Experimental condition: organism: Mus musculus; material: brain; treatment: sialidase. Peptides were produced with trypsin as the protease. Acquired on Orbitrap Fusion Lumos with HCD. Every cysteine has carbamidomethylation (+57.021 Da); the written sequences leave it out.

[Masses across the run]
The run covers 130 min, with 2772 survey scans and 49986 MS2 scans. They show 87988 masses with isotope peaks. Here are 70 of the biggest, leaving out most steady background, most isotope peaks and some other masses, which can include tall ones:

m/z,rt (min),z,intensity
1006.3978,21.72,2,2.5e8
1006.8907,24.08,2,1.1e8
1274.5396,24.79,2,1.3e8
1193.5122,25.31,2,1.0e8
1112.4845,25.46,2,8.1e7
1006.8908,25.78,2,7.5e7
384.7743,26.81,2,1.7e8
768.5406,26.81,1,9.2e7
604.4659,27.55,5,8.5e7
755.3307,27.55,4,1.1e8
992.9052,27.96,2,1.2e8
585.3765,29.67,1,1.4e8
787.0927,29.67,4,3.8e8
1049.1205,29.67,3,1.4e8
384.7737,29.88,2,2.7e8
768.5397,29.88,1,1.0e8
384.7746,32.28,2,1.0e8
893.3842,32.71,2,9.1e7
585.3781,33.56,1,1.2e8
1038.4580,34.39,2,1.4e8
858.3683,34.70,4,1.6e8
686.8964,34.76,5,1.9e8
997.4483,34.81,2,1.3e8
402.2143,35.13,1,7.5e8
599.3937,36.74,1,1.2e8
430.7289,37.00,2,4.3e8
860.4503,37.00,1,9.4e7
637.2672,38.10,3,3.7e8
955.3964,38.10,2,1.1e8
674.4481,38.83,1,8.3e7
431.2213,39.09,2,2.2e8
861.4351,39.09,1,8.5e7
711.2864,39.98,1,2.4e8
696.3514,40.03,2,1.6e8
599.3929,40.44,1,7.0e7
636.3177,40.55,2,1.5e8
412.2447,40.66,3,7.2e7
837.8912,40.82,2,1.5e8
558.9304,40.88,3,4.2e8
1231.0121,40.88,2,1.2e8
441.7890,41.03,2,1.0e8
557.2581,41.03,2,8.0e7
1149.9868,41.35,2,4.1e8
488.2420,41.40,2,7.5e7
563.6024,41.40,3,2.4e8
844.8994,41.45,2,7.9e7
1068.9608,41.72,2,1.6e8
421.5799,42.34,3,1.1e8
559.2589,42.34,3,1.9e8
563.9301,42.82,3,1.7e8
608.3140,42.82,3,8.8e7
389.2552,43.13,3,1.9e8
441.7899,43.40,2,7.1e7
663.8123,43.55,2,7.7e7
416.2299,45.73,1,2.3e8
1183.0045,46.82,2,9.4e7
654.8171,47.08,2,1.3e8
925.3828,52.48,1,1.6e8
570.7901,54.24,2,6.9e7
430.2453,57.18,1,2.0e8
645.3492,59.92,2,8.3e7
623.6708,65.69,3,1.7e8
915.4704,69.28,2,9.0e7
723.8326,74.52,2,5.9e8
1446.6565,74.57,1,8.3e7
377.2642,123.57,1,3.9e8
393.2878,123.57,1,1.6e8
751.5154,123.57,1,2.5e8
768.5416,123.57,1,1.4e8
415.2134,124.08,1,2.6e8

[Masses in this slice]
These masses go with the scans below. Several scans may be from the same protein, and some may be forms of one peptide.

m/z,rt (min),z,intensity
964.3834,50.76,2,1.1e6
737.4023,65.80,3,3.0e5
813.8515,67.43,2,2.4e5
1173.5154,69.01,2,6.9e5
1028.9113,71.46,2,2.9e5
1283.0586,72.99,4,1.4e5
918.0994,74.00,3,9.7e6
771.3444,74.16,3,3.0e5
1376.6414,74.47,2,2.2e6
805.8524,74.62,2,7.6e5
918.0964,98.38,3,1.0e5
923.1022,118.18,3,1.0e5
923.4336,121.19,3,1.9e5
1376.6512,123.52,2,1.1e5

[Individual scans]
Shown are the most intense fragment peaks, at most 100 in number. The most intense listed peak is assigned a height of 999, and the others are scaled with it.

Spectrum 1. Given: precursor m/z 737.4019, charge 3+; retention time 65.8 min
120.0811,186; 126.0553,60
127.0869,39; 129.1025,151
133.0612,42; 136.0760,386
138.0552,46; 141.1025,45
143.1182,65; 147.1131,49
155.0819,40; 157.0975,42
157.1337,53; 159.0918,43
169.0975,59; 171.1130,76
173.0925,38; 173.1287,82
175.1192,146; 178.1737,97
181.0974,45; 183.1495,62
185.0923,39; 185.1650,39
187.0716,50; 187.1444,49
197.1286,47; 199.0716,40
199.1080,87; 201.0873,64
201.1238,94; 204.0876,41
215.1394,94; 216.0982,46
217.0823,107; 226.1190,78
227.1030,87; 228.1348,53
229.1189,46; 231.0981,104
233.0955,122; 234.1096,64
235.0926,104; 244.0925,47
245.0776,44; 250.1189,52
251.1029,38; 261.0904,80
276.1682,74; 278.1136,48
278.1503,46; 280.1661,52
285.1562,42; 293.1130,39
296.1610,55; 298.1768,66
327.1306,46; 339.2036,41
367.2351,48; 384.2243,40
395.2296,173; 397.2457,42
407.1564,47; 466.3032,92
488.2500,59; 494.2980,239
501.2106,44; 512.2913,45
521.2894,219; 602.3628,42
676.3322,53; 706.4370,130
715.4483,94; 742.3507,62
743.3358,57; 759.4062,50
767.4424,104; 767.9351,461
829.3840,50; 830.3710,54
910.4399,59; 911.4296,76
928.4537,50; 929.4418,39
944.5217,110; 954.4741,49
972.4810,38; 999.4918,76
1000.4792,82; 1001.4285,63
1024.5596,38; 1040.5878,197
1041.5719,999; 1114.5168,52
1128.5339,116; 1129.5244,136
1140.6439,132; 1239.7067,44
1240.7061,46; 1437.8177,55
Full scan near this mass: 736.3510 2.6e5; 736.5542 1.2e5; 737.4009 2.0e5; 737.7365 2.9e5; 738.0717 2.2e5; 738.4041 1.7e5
Peak labels:
- 175.1192: y1
- 602.3628: y5
- 715.4483: y6
- 944.5217: y9
- 1041.5719: y10
- 521.2894: y10^2
- 1140.6439: y11
- 1239.7067: y12
- 1437.8177: y14
- 767.9351: y15^2
- 157.0975: b2
- 384.2243: b4
- 676.3322: b6
- 129.1025: a2
- 278.1503: internal PPT-H2O
- 280.1661: internal PTV-H2O
- 285.1562: internal GIN
- 296.1610: internal PPT
- 298.1768: internal PTV
- 327.1306: internal PGGD
- 395.2296: internal PPTV
- 397.2457: internal PTVV
- 407.1564: internal NYQ[Deamidated]
- 494.2980: internal PPTVV
- 136.0760: immonium Y
- 1240.7061: y12 iso1
Candidate sequences:
* VGINYQ[Deamidated]PPTVVPGGDLAKVQ[Deamidated]R (fairly high, 85%)
* VGIN[Deamidated]YQPPTVVPGGDLAKVQ[Deamidated]R (very low, 10%)
The fragments leave the site open.

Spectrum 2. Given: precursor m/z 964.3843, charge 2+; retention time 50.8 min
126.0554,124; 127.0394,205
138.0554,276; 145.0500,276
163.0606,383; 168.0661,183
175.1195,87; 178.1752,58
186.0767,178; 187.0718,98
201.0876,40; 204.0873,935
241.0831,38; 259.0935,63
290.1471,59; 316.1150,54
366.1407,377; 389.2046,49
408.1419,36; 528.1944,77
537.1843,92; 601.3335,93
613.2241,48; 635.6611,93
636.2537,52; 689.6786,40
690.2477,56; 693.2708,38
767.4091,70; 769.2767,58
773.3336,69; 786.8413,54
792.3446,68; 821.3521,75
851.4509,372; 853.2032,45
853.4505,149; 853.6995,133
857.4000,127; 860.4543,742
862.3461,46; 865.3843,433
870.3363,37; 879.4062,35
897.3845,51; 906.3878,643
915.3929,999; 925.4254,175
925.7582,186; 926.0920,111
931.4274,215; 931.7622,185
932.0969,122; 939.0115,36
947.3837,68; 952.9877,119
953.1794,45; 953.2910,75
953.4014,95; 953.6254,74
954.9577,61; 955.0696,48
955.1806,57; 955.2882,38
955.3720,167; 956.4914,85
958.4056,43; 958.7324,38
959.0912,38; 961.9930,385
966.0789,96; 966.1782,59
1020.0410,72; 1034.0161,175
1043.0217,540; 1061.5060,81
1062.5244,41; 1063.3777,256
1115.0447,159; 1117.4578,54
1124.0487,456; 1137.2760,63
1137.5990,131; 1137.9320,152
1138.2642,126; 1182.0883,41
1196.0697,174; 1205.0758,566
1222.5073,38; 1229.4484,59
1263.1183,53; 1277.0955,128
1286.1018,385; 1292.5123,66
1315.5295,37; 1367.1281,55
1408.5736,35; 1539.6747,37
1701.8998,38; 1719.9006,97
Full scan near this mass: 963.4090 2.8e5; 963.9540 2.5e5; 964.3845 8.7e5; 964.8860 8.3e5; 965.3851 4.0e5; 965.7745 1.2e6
Peak labels:
- 1292.5123: y13
- 408.1419: b3
- 537.1843: b4
- 636.2537: b5
- 693.2708: b6
- 792.3446: b7
- 1222.5073: b11
- 1408.5736: b13
- 187.0718: y2-H2O
- 316.1150: y3-H2O
- 955.3720: prec-H2O^2
Candidate sequences:
* DYEEVGVDSVEGEGEEEG (medium, 70%)

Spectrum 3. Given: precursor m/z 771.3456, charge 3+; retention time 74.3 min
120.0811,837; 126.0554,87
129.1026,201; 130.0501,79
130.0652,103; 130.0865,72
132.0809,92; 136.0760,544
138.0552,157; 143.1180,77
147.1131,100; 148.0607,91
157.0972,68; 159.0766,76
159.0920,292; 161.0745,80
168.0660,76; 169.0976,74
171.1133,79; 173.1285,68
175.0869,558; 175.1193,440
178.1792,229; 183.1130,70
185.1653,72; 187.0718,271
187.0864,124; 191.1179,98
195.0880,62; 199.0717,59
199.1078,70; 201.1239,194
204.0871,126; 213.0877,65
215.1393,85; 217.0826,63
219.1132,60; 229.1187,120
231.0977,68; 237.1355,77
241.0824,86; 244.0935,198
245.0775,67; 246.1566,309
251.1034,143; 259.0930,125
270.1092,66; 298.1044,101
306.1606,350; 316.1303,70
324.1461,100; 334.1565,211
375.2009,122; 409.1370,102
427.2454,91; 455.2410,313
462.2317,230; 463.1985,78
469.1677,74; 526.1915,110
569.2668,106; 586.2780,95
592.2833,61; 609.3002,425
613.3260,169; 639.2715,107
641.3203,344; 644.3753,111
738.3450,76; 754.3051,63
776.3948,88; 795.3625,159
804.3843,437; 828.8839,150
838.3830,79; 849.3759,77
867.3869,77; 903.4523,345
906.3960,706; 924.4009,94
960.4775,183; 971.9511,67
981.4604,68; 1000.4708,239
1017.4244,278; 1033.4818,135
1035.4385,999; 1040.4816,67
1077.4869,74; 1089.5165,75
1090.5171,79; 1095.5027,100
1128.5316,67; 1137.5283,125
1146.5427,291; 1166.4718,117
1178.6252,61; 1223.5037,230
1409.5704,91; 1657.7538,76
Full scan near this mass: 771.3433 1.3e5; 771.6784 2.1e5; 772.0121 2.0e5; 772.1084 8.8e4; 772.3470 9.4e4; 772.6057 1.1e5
Peak labels:
- 175.1193: y1
- 246.1566: y2
- 375.2009: y3
- 462.2317: y4
- 609.3002: y5
- 738.3450: y6
- 795.3625: y7
- 906.3960: y8
- 1035.4385: y9
- 1166.4718: y10
- 1223.5037: y11
- 1409.5704: y13
- 219.1132: b2
- 455.2410: b4
- 641.3203: b5
- 804.3843: b6
- 903.4523: b7
- 960.4775: b8
- 1089.5165: b9
- 1146.5427: b10
- 1017.4244: y9-H2O
- 1128.5316: b10-H2O
- 191.1179: a2
- 427.2454: a4
- 613.3260: a5
- 776.3948: a6
- 129.1026: internal VG-CO
- 157.0972: internal VG
- 159.0766: internal GE-CO
- 187.0718: internal GE
- 199.0717: internal SE-H2O
- 213.0877: internal EE[Dehydrated]-CO
- 217.0826: internal SE
- 237.1355: internal VH
- 241.0824: internal EE[Dehydrated]
- 244.0935: internal GEG
- 298.1044: internal EE[Dehydrated]G
- 324.1461: internal HW
- 586.2780: internal VHWY
- 120.0811: immonium F
- 136.0760: immonium Y
- 159.0920: immonium W
- 1090.5171: b9 iso1
Candidate sequences:
* AFVHWYVGEGMEE[Dehydrated]GEFSEAR (medium, 65%)
* AFVHWYVGEGME[Dehydrated]EGEFSEAR (very low, 25%)
The fragments leave the site open.

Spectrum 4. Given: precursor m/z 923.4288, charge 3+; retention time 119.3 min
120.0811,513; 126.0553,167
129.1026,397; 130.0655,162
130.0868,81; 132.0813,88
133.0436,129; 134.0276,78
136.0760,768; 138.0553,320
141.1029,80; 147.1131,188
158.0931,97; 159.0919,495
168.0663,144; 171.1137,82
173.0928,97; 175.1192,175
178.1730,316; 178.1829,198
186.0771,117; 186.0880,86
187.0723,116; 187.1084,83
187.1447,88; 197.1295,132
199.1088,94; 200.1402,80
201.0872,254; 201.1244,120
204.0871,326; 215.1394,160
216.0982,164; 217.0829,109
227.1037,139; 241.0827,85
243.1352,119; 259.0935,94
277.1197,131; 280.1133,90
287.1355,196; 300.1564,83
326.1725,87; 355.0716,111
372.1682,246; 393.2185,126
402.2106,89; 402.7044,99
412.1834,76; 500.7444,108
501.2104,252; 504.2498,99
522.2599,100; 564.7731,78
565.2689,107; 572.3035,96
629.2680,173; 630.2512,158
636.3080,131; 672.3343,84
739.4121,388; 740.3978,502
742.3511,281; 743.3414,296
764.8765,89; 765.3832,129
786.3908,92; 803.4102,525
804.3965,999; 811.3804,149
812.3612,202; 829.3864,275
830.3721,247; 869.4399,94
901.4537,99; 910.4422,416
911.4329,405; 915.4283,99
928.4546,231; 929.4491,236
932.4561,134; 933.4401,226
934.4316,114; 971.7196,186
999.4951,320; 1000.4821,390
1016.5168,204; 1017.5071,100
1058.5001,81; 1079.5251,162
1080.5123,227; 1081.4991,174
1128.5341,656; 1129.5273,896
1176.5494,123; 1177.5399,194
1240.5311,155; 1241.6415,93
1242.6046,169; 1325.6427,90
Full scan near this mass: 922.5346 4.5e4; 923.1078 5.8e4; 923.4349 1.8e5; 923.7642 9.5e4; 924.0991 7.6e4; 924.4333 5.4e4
Peak labels:
- 147.1131: y1
- 393.2185: y3
- 522.2599: y4
- 636.3080: y5
- 804.3965: y7
- 402.7044: y7^2
- 933.4401: y8
- 1080.5123: y9
- 1240.5311: y10
- 372.1682: b3
- 501.2104: b4
- 630.2512: b5
- 743.3414: b6
- 830.3721: b7
- 929.4491: b8
- 1000.4821: b9
- 500.7444: b9^2
- 1129.5273: b10
- 565.2689: b10^2
- 1242.6046: b11
- 672.3343: b12^2
- 764.8765: b14^2
- 129.1026: y1-H2O
- 130.0868: y1-NH3
- 504.2498: y4-H2O
- 572.3035: y5-CH4SO
- 740.3978: y7-CH4SO
- 869.4399: y8-CH4SO
- 915.4283: y8-H2O
- 1016.5168: y9-CH4SO
- 1176.5494: y10-CH4SO
- 811.3804: y14-H2O^2
- 812.3612: b7-H2O
- 911.4329: b8-H2O
- 1325.6427: b12-H2O
- 901.4537: a8
- 287.1355: internal TNA
- 300.1564: internal VAE
- 412.1834: internal EPAN
- 120.0811: immonium F
- 133.0436: immonium C(cam)
- 136.0760: immonium Y
- 765.3832: b14^2 iso1
Candidate sequences:
* AYHEQ[Deamidated]LSVAEITNACFEPANQ[Deamidated]M[Oxidation]VK (fairly high, 85%)

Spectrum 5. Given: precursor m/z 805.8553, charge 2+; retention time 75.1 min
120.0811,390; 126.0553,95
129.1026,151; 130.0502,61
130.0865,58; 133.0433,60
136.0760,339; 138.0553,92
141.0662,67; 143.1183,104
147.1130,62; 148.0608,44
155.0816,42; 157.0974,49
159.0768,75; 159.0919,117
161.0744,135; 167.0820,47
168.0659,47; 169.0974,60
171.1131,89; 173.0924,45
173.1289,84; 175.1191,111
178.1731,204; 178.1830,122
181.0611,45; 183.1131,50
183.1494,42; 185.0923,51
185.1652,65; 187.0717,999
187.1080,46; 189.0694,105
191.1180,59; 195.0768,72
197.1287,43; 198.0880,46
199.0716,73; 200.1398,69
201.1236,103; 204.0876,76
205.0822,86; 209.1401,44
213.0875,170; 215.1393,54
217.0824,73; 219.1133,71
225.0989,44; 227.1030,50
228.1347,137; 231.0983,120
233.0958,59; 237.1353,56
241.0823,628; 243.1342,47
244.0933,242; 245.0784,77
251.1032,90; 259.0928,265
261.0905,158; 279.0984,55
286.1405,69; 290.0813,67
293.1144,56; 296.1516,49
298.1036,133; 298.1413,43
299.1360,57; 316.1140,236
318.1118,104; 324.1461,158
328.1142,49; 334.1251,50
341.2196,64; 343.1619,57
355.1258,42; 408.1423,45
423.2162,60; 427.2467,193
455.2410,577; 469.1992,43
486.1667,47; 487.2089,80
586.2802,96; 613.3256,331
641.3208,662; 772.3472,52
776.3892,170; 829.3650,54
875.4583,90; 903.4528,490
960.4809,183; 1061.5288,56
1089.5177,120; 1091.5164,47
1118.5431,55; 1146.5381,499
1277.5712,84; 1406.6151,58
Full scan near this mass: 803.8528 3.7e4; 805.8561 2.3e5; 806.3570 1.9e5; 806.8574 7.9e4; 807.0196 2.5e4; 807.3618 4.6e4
Peak labels:
- 205.0822: y2
- 334.1251: y3
- 219.1133: b2
- 455.2410: b4
- 641.3208: b5
- 903.4528: b7
- 960.4809: b8
- 1089.5177: b9
- 1146.5381: b10
- 1277.5712: b11
- 1406.6151: b12
- 187.0717: y2-H2O
- 316.1140: y3-H2O
- 191.1180: a2
- 427.2467: a4
- 613.3256: a5
- 875.4583: a7
- 1061.5288: a9
- 1118.5431: a10
- 244.0933: internal GEG
- 286.1405: internal VGE
- 318.1118: internal EGM
- 343.1619: internal VGEG
- 423.2162: internal VHW
- 487.2089: internal HWY
- 586.2802: internal VHWY
- 120.0811: immonium F
- 136.0760: immonium Y
- 159.0919: immonium W
Candidate sequences:
* AFVHWYVGEGMEEG (high, 99%)

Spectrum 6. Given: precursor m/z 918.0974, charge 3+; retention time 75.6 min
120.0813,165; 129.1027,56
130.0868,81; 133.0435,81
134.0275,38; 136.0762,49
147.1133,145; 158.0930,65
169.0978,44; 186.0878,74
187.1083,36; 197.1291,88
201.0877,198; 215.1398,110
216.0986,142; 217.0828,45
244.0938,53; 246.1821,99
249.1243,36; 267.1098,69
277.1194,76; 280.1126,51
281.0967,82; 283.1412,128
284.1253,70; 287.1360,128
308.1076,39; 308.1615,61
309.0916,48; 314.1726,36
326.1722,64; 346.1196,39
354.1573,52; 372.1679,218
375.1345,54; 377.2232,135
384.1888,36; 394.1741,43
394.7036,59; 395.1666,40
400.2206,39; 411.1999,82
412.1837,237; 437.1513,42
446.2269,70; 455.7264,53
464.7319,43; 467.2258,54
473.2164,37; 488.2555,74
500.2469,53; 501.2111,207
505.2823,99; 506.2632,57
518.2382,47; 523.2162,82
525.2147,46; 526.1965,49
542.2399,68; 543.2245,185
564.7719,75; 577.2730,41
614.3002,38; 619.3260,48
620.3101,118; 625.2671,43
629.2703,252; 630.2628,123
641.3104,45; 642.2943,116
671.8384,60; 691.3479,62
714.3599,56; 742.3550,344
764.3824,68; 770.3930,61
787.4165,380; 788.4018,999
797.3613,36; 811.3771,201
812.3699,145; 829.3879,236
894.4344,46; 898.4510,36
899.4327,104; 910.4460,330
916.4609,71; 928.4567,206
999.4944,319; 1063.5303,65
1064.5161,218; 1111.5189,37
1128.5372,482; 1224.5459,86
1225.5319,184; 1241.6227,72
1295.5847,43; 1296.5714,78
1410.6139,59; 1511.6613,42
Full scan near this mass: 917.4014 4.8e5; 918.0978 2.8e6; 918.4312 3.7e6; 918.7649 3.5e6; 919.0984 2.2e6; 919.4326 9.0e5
Against scan 4, this peptide measures about 15.99 Da lighter. Shared peaks include scan 4's b3, b4 and y1. Shifted by that mass, divided by the ion's charge: scan 4's y3 to 377.2232, y5 to 620.3101, y7 to 788.4018, y7^2 to 394.7036, y9 to 1064.5161.
Peak labels:
- 147.1133: y1
- 246.1821: y2
- 377.2232: y3
- 505.2823: y4
- 620.3101: y5
- 691.3479: y6
- 788.4018: y7
- 394.7036: y7^2
- 1064.5161: y9
- 1224.5459: y10
- 1295.5847: y11
- 1410.6139: y12
- 1511.6613: y13
- 372.1679: b3
- 501.2111: b4
- 629.2703: b5
- 742.3550: b6
- 829.3879: b7
- 928.4567: b8
- 464.7319: b8^2
- 999.4944: b9
- 500.2469: b9^2
- 1128.5372: b10
- 564.7719: b10^2
- 1241.6227: b11
- 671.8384: b12^2
- 129.1027: y1-H2O
- 130.0868: y1-NH3
- 488.2555: y4-NH3
- 899.4327: y8-H2O
- 354.1573: b3-H2O
- 811.3771: b7-H2O
- 910.4460: b8-H2O
- 455.7264: b8-H2O^2
- 1111.5189: b10-NH3
- 473.2164: a4
- 714.3599: a6
- 169.0978: internal PA
- 187.1083: internal SV
- 197.1291: internal IT-H2O
- 201.0877: internal AE
- 215.1398: internal IT
- 216.0986: internal N[Deamidated]Q-CO
- 217.0828: internal TN[Deamidated]
- 244.0938: internal N[Deamidated]Q
- 249.1243: internal FE-CO
- 267.1098: internal HE
- 277.1194: internal FE
- 280.1126: internal CF-CO
- 284.1253: internal PAN[Deamidated]
- 308.1076: internal CF
- 314.1726: internal AEI
- 375.1345: internal N[Deamidated]QM
- 395.1666: internal HEQ
- 412.1837: internal PAN[Deamidated]Q
- 437.1513: internal CFE
- 543.2245: internal PAN[Deamidated]QM
- 642.2943: internal PAN[Deamidated]QMV
- 120.0813: immonium F
- 133.0435: immonium C(cam)
- 136.0762: immonium Y
Candidate sequences:
* AYHEQLSVAEITN[Deamidated]ACFEPAN[Deamidated]QMVK (low, 60%)
* AYHEQLSVAEITN[Deamidated]ACFEPANQ[Deamidated]MVK (very low, 35%)
The fragments leave the site open.

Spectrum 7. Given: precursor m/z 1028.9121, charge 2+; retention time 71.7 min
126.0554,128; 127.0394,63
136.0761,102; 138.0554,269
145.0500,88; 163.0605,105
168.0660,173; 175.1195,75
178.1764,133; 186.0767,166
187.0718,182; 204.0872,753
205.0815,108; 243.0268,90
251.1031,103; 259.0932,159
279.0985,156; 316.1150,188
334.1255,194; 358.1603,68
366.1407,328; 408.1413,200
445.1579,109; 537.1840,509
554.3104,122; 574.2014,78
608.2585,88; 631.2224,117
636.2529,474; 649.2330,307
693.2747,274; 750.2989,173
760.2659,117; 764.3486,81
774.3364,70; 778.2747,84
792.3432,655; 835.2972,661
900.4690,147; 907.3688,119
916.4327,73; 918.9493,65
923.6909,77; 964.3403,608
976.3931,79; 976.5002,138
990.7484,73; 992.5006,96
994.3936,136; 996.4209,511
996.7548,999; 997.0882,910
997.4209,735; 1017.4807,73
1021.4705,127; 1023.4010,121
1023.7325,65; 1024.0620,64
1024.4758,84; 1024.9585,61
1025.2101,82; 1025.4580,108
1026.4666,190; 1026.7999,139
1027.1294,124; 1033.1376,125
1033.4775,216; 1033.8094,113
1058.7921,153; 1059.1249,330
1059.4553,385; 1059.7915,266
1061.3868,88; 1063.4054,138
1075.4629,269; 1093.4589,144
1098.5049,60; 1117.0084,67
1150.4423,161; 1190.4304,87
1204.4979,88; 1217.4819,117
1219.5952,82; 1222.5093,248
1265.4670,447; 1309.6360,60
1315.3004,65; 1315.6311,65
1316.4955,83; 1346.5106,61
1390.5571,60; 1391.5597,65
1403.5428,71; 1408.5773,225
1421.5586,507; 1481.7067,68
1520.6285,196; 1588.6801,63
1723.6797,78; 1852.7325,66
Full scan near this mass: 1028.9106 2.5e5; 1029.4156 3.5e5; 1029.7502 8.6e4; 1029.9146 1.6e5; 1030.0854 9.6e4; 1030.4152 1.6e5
Peak labels:
- 205.0815: y2
- 334.1255: y3
- 649.2330: y6
- 778.2747: y7
- 835.2972: y8
- 964.3403: y9
- 1063.4054: y10
- 1150.4423: y11
- 1265.4670: y12
- 1421.5586: y14
- 1520.6285: y15
- 279.0985: b2
- 408.1413: b3
- 537.1840: b4
- 636.2529: b5
- 693.2747: b6
- 792.3432: b7
- 907.3688: b8
- 994.3936: b9
- 1222.5093: b11
- 1408.5773: b13
- 1723.6797: b16
- 1852.7325: b17
- 187.0718: y2-H2O
- 316.1150: y3-H2O
- 445.1579: y4-H2O
- 574.2014: y5-H2O
- 631.2224: y6-H2O
- 760.2659: y7-H2O
- 1403.5428: y14-H2O
- 774.3364: b7-H2O
- 976.3931: b9-H2O
- 1075.4629: b10-H2O
- 1204.4979: b11-H2O
- 1390.5571: b13-H2O
- 251.1031: a2
- 608.2585: a5
- 764.3486: a7
- 259.0932: internal EE
- 358.1603: internal EEV
- 136.0761: immonium Y
- 1391.5597: b13-H2O iso1
Candidate sequences:
* DYEEVGVDSVEGEGEEEGE (high, 99%)

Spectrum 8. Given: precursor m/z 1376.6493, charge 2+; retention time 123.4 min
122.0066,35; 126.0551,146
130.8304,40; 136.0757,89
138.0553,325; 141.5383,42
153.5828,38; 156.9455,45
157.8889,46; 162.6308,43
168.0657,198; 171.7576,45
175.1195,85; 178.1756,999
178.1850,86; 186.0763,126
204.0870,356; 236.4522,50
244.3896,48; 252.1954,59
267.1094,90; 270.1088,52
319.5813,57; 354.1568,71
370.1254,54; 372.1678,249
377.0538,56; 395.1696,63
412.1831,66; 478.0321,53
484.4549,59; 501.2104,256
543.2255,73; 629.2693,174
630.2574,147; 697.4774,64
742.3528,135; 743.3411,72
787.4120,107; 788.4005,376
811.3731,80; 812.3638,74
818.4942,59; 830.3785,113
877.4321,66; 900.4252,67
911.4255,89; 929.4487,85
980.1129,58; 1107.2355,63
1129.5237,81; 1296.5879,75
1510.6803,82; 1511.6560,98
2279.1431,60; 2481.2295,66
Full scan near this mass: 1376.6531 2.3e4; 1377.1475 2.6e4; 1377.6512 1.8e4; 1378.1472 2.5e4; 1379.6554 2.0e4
Against scan 4, this peptide measures about 15.98 Da lighter. Recurring here: that scan's b3, b4, b5, b6, b7, b8 and b10. Shifted by that mass: scan 4's y7 to 788.4005.
Peak labels:
- 788.4005: y7
- 1510.6803: y13
- 372.1678: b3
- 501.2104: b4
- 630.2574: b5
- 743.3411: b6
- 830.3785: b7
- 929.4487: b8
- 1129.5237: b10
- 900.4252: y8-NH3
- 354.1568: b3-H2O
- 812.3638: b7-H2O
- 911.4255: b8-H2O
- 412.1831: internal EPAN
- 543.2255: internal PANQ[Deamidated]M
- 136.0757: immonium Y
Candidate sequences:
* AYHEQ[Deamidated]LSVAEITNACFEPANQ[Deamidated]MVK (medium, 65%)
* AYHEQ[Deamidated]LSVAEITNACFEPAN[Deamidated]QMVK (very low, 20%)
The fragments leave the site open.

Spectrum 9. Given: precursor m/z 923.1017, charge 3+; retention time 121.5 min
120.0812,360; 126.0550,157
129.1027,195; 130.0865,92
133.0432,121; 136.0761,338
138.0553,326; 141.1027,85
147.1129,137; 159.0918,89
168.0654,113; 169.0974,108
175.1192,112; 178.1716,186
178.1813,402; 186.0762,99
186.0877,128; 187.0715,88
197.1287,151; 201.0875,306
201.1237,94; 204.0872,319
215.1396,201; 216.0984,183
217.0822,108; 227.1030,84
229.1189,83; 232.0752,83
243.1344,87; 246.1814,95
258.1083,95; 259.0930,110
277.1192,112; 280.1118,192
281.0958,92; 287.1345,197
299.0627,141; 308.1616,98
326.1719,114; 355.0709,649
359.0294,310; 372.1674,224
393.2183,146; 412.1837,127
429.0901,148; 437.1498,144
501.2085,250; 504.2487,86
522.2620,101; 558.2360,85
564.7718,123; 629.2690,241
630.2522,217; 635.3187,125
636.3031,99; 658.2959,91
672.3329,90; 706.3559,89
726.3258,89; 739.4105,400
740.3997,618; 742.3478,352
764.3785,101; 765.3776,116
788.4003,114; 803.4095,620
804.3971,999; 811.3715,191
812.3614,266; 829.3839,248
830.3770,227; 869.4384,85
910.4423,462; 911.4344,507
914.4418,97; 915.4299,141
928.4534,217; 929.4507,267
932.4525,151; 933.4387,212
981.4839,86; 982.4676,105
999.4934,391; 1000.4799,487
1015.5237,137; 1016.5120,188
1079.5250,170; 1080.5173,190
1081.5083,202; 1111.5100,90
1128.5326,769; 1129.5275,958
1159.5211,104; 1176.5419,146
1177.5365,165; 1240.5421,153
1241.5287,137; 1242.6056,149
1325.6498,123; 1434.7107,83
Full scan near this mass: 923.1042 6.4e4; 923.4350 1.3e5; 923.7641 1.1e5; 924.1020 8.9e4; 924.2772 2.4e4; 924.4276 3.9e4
Peak labels:
- 147.1129: y1
- 246.1814: y2
- 393.2183: y3
- 635.3187: y5
- 706.3559: y6
- 803.4095: y7
- 932.4525: y8
- 1079.5250: y9
- 372.1674: b3
- 501.2085: b4
- 629.2690: b5
- 742.3478: b6
- 829.3839: b7
- 928.4534: b8
- 999.4934: b9
- 1128.5326: b10
- 564.7718: b10^2
- 764.3785: b14^2
- 129.1027: y1-H2O
- 130.0865: y1-NH3
- 504.2487: y4-NH3
- 739.4105: y7-CH4SO
- 914.4418: y8-H2O
- 915.4299: y8-NH3
- 1015.5237: y9-CH4SO
- 811.3715: b7-H2O
- 812.3614: b7-NH3
- 910.4423: b8-H2O
- 911.4344: b8-NH3
- 981.4839: b9-H2O
- 982.4676: b9-NH3
- 1111.5100: b10-NH3
- 1325.6498: b12-NH3
- 287.1345: internal TNA
- 412.1837: internal EPAN
- 437.1498: internal CFE
- 558.2360: internal PANQM[Oxidation]
- 120.0812: immonium F
- 133.0432: immonium C(cam)
- 136.0761: immonium Y
- 929.4507: b8 iso1
- 1129.5275: b10 iso1
Candidate sequences:
* AYHEQLSVAEITNACFEPANQM[Oxidation]VK picked at isotope +1 (low, 45%)
* AYHEQLSVAEITNACFEPANQ[Deamidated]M[Oxidation]VK (very low, 25%)

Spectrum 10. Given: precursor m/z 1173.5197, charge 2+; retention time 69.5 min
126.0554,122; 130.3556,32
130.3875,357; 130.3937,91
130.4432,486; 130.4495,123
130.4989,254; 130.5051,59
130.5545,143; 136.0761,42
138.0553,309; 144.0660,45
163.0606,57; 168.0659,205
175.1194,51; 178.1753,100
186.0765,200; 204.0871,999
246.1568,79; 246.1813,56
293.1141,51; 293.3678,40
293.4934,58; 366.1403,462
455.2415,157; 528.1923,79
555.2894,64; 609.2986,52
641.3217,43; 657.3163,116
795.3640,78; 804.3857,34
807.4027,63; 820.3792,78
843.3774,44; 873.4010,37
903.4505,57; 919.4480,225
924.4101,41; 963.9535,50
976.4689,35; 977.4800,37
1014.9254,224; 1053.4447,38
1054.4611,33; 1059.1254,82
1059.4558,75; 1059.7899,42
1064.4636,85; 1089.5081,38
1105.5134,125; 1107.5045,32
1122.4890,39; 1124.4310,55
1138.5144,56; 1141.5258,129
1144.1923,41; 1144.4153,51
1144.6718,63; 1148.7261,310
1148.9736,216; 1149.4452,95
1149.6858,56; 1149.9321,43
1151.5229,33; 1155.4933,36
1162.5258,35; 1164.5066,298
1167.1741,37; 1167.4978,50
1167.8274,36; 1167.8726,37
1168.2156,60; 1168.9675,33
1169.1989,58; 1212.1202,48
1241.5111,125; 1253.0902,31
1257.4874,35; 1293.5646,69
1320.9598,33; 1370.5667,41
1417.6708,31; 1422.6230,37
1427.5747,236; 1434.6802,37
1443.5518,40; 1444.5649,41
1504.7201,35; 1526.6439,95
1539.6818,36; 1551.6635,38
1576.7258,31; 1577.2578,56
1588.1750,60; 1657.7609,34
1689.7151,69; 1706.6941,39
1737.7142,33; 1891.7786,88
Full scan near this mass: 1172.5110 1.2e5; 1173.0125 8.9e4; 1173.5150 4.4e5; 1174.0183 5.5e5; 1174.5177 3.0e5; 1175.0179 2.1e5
Peak labels:
- 175.1194: y1
- 246.1568: y2
- 609.2986: y5
- 795.3640: y7
- 924.4101: y8
- 1053.4447: y9
- 1241.5111: y11
- 1370.5667: y12
- 1427.5747: y13
- 1526.6439: y14
- 1689.7151: y15
- 1891.7786: y16
- 1014.9254: y17^2
- 1064.4636: y18^2
- 455.2415: b4
- 657.3163: b5
- 820.3792: b6
- 919.4480: b7
- 976.4689: b8
- 1105.5134: b9
- 1162.5258: b10
- 1293.5646: b11
- 1422.6230: b12
- 1551.6635: b13
- 1737.7142: b15
- 1164.5066: prec-H2O^2
- 136.0761: immonium Y
- 977.4800: b8 iso1
Candidate sequences:
* AFVHW[Oxidation]YVGEGMEEGEFSEAR (high, 99%)

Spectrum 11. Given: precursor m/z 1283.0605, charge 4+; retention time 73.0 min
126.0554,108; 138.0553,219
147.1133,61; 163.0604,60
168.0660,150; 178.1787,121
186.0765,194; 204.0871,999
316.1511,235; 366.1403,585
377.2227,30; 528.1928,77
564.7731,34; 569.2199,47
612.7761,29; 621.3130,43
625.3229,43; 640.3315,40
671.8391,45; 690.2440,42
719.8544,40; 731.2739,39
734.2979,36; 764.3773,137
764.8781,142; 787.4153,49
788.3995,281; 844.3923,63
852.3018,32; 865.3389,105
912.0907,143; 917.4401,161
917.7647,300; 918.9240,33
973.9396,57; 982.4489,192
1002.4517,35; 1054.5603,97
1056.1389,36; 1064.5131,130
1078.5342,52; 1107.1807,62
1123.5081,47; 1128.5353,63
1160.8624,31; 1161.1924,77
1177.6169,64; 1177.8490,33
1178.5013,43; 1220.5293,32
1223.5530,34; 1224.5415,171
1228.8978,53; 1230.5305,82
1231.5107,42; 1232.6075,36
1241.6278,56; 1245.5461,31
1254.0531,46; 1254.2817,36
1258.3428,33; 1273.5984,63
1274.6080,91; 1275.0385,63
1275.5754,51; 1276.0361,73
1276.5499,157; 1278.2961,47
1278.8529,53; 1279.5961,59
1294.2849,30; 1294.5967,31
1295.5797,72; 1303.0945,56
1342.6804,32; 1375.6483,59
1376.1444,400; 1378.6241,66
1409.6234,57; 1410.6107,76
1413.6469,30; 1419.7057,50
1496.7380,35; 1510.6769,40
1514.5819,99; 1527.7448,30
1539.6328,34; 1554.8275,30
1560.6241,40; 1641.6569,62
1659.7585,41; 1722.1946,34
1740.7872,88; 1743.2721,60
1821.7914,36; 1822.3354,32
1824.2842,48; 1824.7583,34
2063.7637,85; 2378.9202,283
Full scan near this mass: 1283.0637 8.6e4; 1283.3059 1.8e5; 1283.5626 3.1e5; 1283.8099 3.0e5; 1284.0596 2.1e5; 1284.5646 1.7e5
Peak labels:
- 147.1133: y1
- 377.2227: y3
- 787.4153: y7
- 1223.5530: y10
- 1294.5967: y11
- 1128.5353: b10
- 564.7731: b10^2
- 1241.6278: b11
- 621.3130: b11^2
- 671.8391: b12^2
- 1527.7448: b14
- 764.3773: b14^2
- 844.3923: b15^2
- 982.4489: b17^2
- 1123.5081: b20^2
- 719.8544: b13-H2O^2
- 973.9396: b17-NH3^2
- 138.0553: HexNAc fragment
- 168.0660: HexNAc-2H2O
- 186.0765: HexNAc-H2O
- 204.0871: HexNAc
- 366.1403: HexHexNAc
- 528.1928: Hex2HexNAc
- 917.4401: Y0^3
- 1160.8624: Y4^3
- 1375.6483: Y0^2
- 1659.7585: Y3^2
- 1740.7872: Y4^2
- 764.8781: b14^2 iso1
- 1161.1924: Y4^3 iso1
Candidate sequences:
* AYHEQLSVAEITNACFEPANQMVK carrying about 2378 Da of N-glycan of unsettled composition, taking the precursor as the M+1 isotope peak (fairly high, 90%)

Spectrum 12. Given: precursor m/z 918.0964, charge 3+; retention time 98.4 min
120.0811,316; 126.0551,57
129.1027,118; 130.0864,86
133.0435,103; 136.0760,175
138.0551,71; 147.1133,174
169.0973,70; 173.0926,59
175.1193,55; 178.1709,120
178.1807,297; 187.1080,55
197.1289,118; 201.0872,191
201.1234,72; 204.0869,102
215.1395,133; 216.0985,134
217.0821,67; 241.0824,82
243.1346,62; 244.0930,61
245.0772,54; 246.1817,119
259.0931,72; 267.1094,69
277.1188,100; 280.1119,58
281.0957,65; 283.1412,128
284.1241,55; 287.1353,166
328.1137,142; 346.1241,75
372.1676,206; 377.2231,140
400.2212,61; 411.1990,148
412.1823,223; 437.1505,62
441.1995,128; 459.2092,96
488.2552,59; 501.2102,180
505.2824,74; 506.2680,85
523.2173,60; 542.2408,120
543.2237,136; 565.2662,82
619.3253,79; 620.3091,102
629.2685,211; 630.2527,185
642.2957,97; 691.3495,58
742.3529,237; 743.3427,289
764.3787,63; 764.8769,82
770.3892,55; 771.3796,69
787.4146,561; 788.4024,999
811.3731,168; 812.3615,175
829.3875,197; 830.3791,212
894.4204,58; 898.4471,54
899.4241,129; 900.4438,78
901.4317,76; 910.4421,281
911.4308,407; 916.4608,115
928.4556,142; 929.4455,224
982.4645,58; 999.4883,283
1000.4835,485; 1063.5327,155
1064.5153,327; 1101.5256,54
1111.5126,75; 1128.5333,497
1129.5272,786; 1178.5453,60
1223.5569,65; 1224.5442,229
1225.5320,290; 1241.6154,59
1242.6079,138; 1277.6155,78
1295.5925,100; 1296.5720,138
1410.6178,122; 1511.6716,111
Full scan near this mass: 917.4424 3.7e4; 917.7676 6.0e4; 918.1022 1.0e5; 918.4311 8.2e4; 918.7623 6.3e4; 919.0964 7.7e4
Peak labels:
- 147.1133: y1
- 246.1817: y2
- 377.2231: y3
- 506.2680: y4
- 620.3091: y5
- 691.3495: y6
- 788.4024: y7
- 1064.5153: y9
- 1224.5442: y10
- 1295.5925: y11
- 1410.6178: y12
- 1511.6716: y13
- 894.4204: y23^3
- 372.1676: b3
- 501.2102: b4
- 629.2685: b5
- 742.3529: b6
- 829.3875: b7
- 928.4556: b8
- 999.4883: b9
- 1128.5333: b10
- 1241.6154: b11
- 764.8769: b14^2
- 129.1027: y1-H2O
- 130.0864: y1-NH3
- 488.2552: y4-H2O
- 771.3796: y7-NH3
- 899.4241: y8-H2O
- 811.3731: b7-H2O
- 812.3615: b7-NH3
- 910.4421: b8-H2O
- 911.4308: b8-NH3
- 982.4645: b9-NH3
- 1111.5126: b10-NH3
- 169.0973: internal PA
- 173.0926: internal AE-CO
- 187.1080: internal SV
- 197.1289: internal IT-H2O
- 201.0872: internal AE
- 201.1234: internal LS
- 215.1395: internal IT
- 216.0985: internal NQ[Deamidated]-CO
- 217.0821: internal TN[Deamidated]
- 243.1346: internal EI
- 244.0930: internal NQ[Deamidated]
- 267.1094: internal HE
- 277.1188: internal FE
- 283.1412: internal PAN
- 412.1823: internal EPAN
- 437.1505: internal CFE
- 459.2092: internal EITN[Deamidated]
- 543.2237: internal PANQ[Deamidated]M
- 642.2957: internal PANQ[Deamidated]MV
- 120.0811: immonium F
- 133.0435: immonium C(cam)
- 136.0760: immonium Y
Candidate sequences:
* AYHEQLSVAEITN[Deamidated]ACFEPANQ[Deamidated]MVK (low, 50%)
* AYHEQLSVAEITN[Deamidated]ACFEPAN[Deamidated]QMVK (low, 45%)
The fragments leave the site open.

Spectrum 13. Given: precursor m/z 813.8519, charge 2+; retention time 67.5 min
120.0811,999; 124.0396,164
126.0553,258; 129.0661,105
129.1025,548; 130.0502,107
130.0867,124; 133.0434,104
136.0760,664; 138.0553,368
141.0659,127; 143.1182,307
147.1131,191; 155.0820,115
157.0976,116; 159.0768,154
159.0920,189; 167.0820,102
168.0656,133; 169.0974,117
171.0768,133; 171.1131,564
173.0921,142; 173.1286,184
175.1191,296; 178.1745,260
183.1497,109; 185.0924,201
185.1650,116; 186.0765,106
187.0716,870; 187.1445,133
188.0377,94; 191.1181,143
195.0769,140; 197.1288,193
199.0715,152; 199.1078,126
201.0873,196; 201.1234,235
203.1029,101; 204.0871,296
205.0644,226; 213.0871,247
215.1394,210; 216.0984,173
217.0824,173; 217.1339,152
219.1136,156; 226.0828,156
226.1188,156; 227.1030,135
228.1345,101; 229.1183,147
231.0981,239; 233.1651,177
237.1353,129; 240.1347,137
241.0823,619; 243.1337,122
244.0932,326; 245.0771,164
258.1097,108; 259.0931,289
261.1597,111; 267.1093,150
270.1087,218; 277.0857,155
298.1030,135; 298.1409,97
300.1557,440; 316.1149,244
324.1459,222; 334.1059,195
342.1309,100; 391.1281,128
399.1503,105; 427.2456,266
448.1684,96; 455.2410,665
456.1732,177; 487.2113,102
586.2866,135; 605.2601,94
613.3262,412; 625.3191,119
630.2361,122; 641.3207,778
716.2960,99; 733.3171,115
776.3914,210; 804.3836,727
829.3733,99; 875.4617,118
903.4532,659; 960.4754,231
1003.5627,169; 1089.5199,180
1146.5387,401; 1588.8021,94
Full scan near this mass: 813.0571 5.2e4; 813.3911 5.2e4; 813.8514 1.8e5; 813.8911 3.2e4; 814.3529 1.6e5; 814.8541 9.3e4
Against scan 5, this peptide measures about 15.99 Da heavier. Recurring here: that scan's b2, b4, b5, b7, b8, b9 and b10.
Peak labels:
- 219.1136: b2
- 455.2410: b4
- 641.3207: b5
- 804.3836: b6
- 903.4532: b7
- 960.4754: b8
- 1089.5199: b9
- 1146.5387: b10
- 187.0716: y2-H2O
- 316.1149: y3-H2O
- 191.1181: a2
- 427.2456: a4
- 613.3262: a5
- 776.3914: a6
- 875.4617: a7
- 226.0828: internal GEG-H2O
- 244.0932: internal GEG
- 334.1059: internal EGM[Oxidation]
- 391.1281: internal GEGM[Oxidation]
- 487.2113: internal HWY
- 120.0811: immonium F
- 136.0760: immonium Y
- 159.0920: immonium W
Candidate sequences:
* AFVHWYVGEGM[Oxidation]EEG (high, 99%)

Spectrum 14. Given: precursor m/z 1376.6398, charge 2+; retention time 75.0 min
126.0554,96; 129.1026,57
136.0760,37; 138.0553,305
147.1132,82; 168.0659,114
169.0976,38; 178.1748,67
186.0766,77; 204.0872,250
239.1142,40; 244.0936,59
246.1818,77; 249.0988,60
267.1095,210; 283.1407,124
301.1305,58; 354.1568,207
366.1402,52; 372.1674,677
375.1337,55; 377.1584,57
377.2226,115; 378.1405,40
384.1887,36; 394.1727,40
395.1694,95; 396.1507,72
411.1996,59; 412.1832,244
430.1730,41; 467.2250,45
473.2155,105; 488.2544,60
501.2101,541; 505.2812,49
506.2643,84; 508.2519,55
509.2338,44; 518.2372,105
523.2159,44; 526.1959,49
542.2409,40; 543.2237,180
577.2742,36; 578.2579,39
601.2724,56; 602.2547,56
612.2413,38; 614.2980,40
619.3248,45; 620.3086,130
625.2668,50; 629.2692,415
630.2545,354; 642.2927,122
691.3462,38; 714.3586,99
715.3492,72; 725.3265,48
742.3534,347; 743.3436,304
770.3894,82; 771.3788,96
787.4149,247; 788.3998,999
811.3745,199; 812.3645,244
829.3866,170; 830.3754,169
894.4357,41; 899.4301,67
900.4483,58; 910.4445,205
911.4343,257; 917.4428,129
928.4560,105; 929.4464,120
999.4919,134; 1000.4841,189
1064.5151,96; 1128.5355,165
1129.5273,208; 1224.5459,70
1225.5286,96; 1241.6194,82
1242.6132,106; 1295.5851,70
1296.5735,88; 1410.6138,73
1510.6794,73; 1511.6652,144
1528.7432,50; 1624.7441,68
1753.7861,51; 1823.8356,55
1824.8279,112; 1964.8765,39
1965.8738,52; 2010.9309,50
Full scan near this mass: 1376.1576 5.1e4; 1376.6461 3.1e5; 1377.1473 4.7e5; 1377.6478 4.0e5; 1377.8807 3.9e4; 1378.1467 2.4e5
Compared with scan 4, the neutral mass is about 16.00 Da lighter. The peaks in common include scan 4's b3, b4 and y1. Shifted by that mass: scan 4's y3 to 377.2226, y4 to 506.2643, y5 to 620.3086, y7 to 788.3998, y8 to 917.4428.
Peak labels:
- 147.1132: y1
- 246.1818: y2
- 377.2226: y3
- 506.2643: y4
- 620.3086: y5
- 691.3462: y6
- 788.3998: y7
- 917.4428: y8
- 1064.5151: y9
- 1224.5459: y10
- 1295.5851: y11
- 1410.6138: y12
- 1511.6652: y13
- 1624.7441: y14
- 1753.7861: y15
- 1824.8279: y16
- 2010.9309: y18
- 372.1674: b3
- 501.2101: b4
- 629.2692: b5
- 742.3534: b6
- 829.3866: b7
- 928.4560: b8
- 999.4919: b9
- 1128.5355: b10
- 1241.6194: b11
- 1528.7432: b14
- 1964.8765: b17
- 129.1026: y1-H2O
- 488.2544: y4-H2O
- 771.3788: y7-NH3
- 899.4301: y8-H2O
- 354.1568: b3-H2O
- 612.2413: b5-NH3
- 725.3265: b6-NH3
- 811.3745: b7-H2O
- 812.3645: b7-NH3
- 910.4445: b8-H2O
- 911.4343: b8-NH3
- 473.2155: a4
- 601.2724: a5
- 714.3586: a6
- 169.0976: internal PA
- 239.1142: internal HE-CO
- 244.0936: internal NQ[Deamidated]
- 249.0988: internal HE-H2O
- 267.1095: internal HE
- 283.1407: internal PAN
- 301.1305: internal YH
- 375.1337: internal NQ[Deamidated]M
- 377.1584: internal HEQ-H2O
- 395.1694: internal HEQ
- 412.1832: internal EPAN
- 430.1730: internal YHE
- 508.2519: internal HEQL
- 543.2237: internal PANQ[Deamidated]M
- 642.2927: internal PANQ[Deamidated]MV
- 136.0760: immonium Y
- 1242.6132: b11 iso1
- 1965.8738: b17 iso1
Candidate sequences:
* AYHEQLSVAEITN[Deamidated]ACFEPANQ[Deamidated]MVK (low, 60%)
* AYHEQLSVAEITN[Deamidated]ACFEPAN[Deamidated]QMVK (very low, 35%)
The fragments leave the site open.

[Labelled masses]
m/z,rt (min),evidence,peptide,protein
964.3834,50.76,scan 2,DYEEVGVDSVEGEGEEEG (uncertain),"Tuba1a (or a close relative), if the peptide is right"
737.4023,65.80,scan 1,VGINYQ[Deamidated]PPTVVPGGDLAKVQ[Deamidated]R (site uncertain),Tuba1a (or a close relative)
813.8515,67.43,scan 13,AFVHWYVGEGM[Oxidation]EEG,Tuba1a (or a close relative)
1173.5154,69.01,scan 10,AFVHW[Oxidation]YVGEGMEEGEFSEAR,Tuba1a (or a close relative)
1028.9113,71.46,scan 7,DYEEVGVDSVEGEGEEEGE,Tuba1a (or a close relative)
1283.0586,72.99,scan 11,"AYHEQLSVAEITNACFEPANQMVK with an N-glycan of about 2378 Da, composition not settled, taking the precursor as the M+1 isotope peak",Tuba1a (or a close relative)
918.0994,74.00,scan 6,AYHEQLSVAEITN[Deamidated]ACFEPAN[Deamidated]QMVK (site uncertain),Tuba1a (or a close relative)
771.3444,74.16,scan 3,AFVHWYVGEGMEE[Dehydrated]GEFSEAR (site uncertain),Tuba1a (or a close relative)
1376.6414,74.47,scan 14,AYHEQLSVAEITN[Deamidated]ACFEPANQ[Deamidated]MVK (site uncertain),Tuba1a (or a close relative)
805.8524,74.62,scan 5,AFVHWYVGEGMEEG,Tuba1a (or a close relative)
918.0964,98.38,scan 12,AYHEQLSVAEITN[Deamidated]ACFEPANQ[Deamidated]MVK (site uncertain),Tuba1a (or a close relative)
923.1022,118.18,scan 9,AYHEQLSVAEITNACFEPANQM[Oxidation]VK picked at isotope +1 (only a guess),"Tuba1a (or a close relative), if the peptide is right"
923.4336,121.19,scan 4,AYHEQ[Deamidated]LSVAEITNACFEPANQ[Deamidated]M[Oxidation]VK,Tuba1a (or a close relative)
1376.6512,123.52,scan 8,AYHEQ[Deamidated]LSVAEITNACFEPANQ[Deamidated]MVK (site uncertain),Tuba1a (or a close relative)

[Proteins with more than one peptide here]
- Scans 1, 3, 4, 5, 6, 7, 8, 10, 11, 12, 13 and 14: 5 peptides of Tubulin alpha-1A chain (Tuba1a, P68369). These scans cover residues 281-304, 353-373, 403-422 and 431-449 of its 451 residues. Each could also come from a close relative. Scans 2 and 9 may belong here too.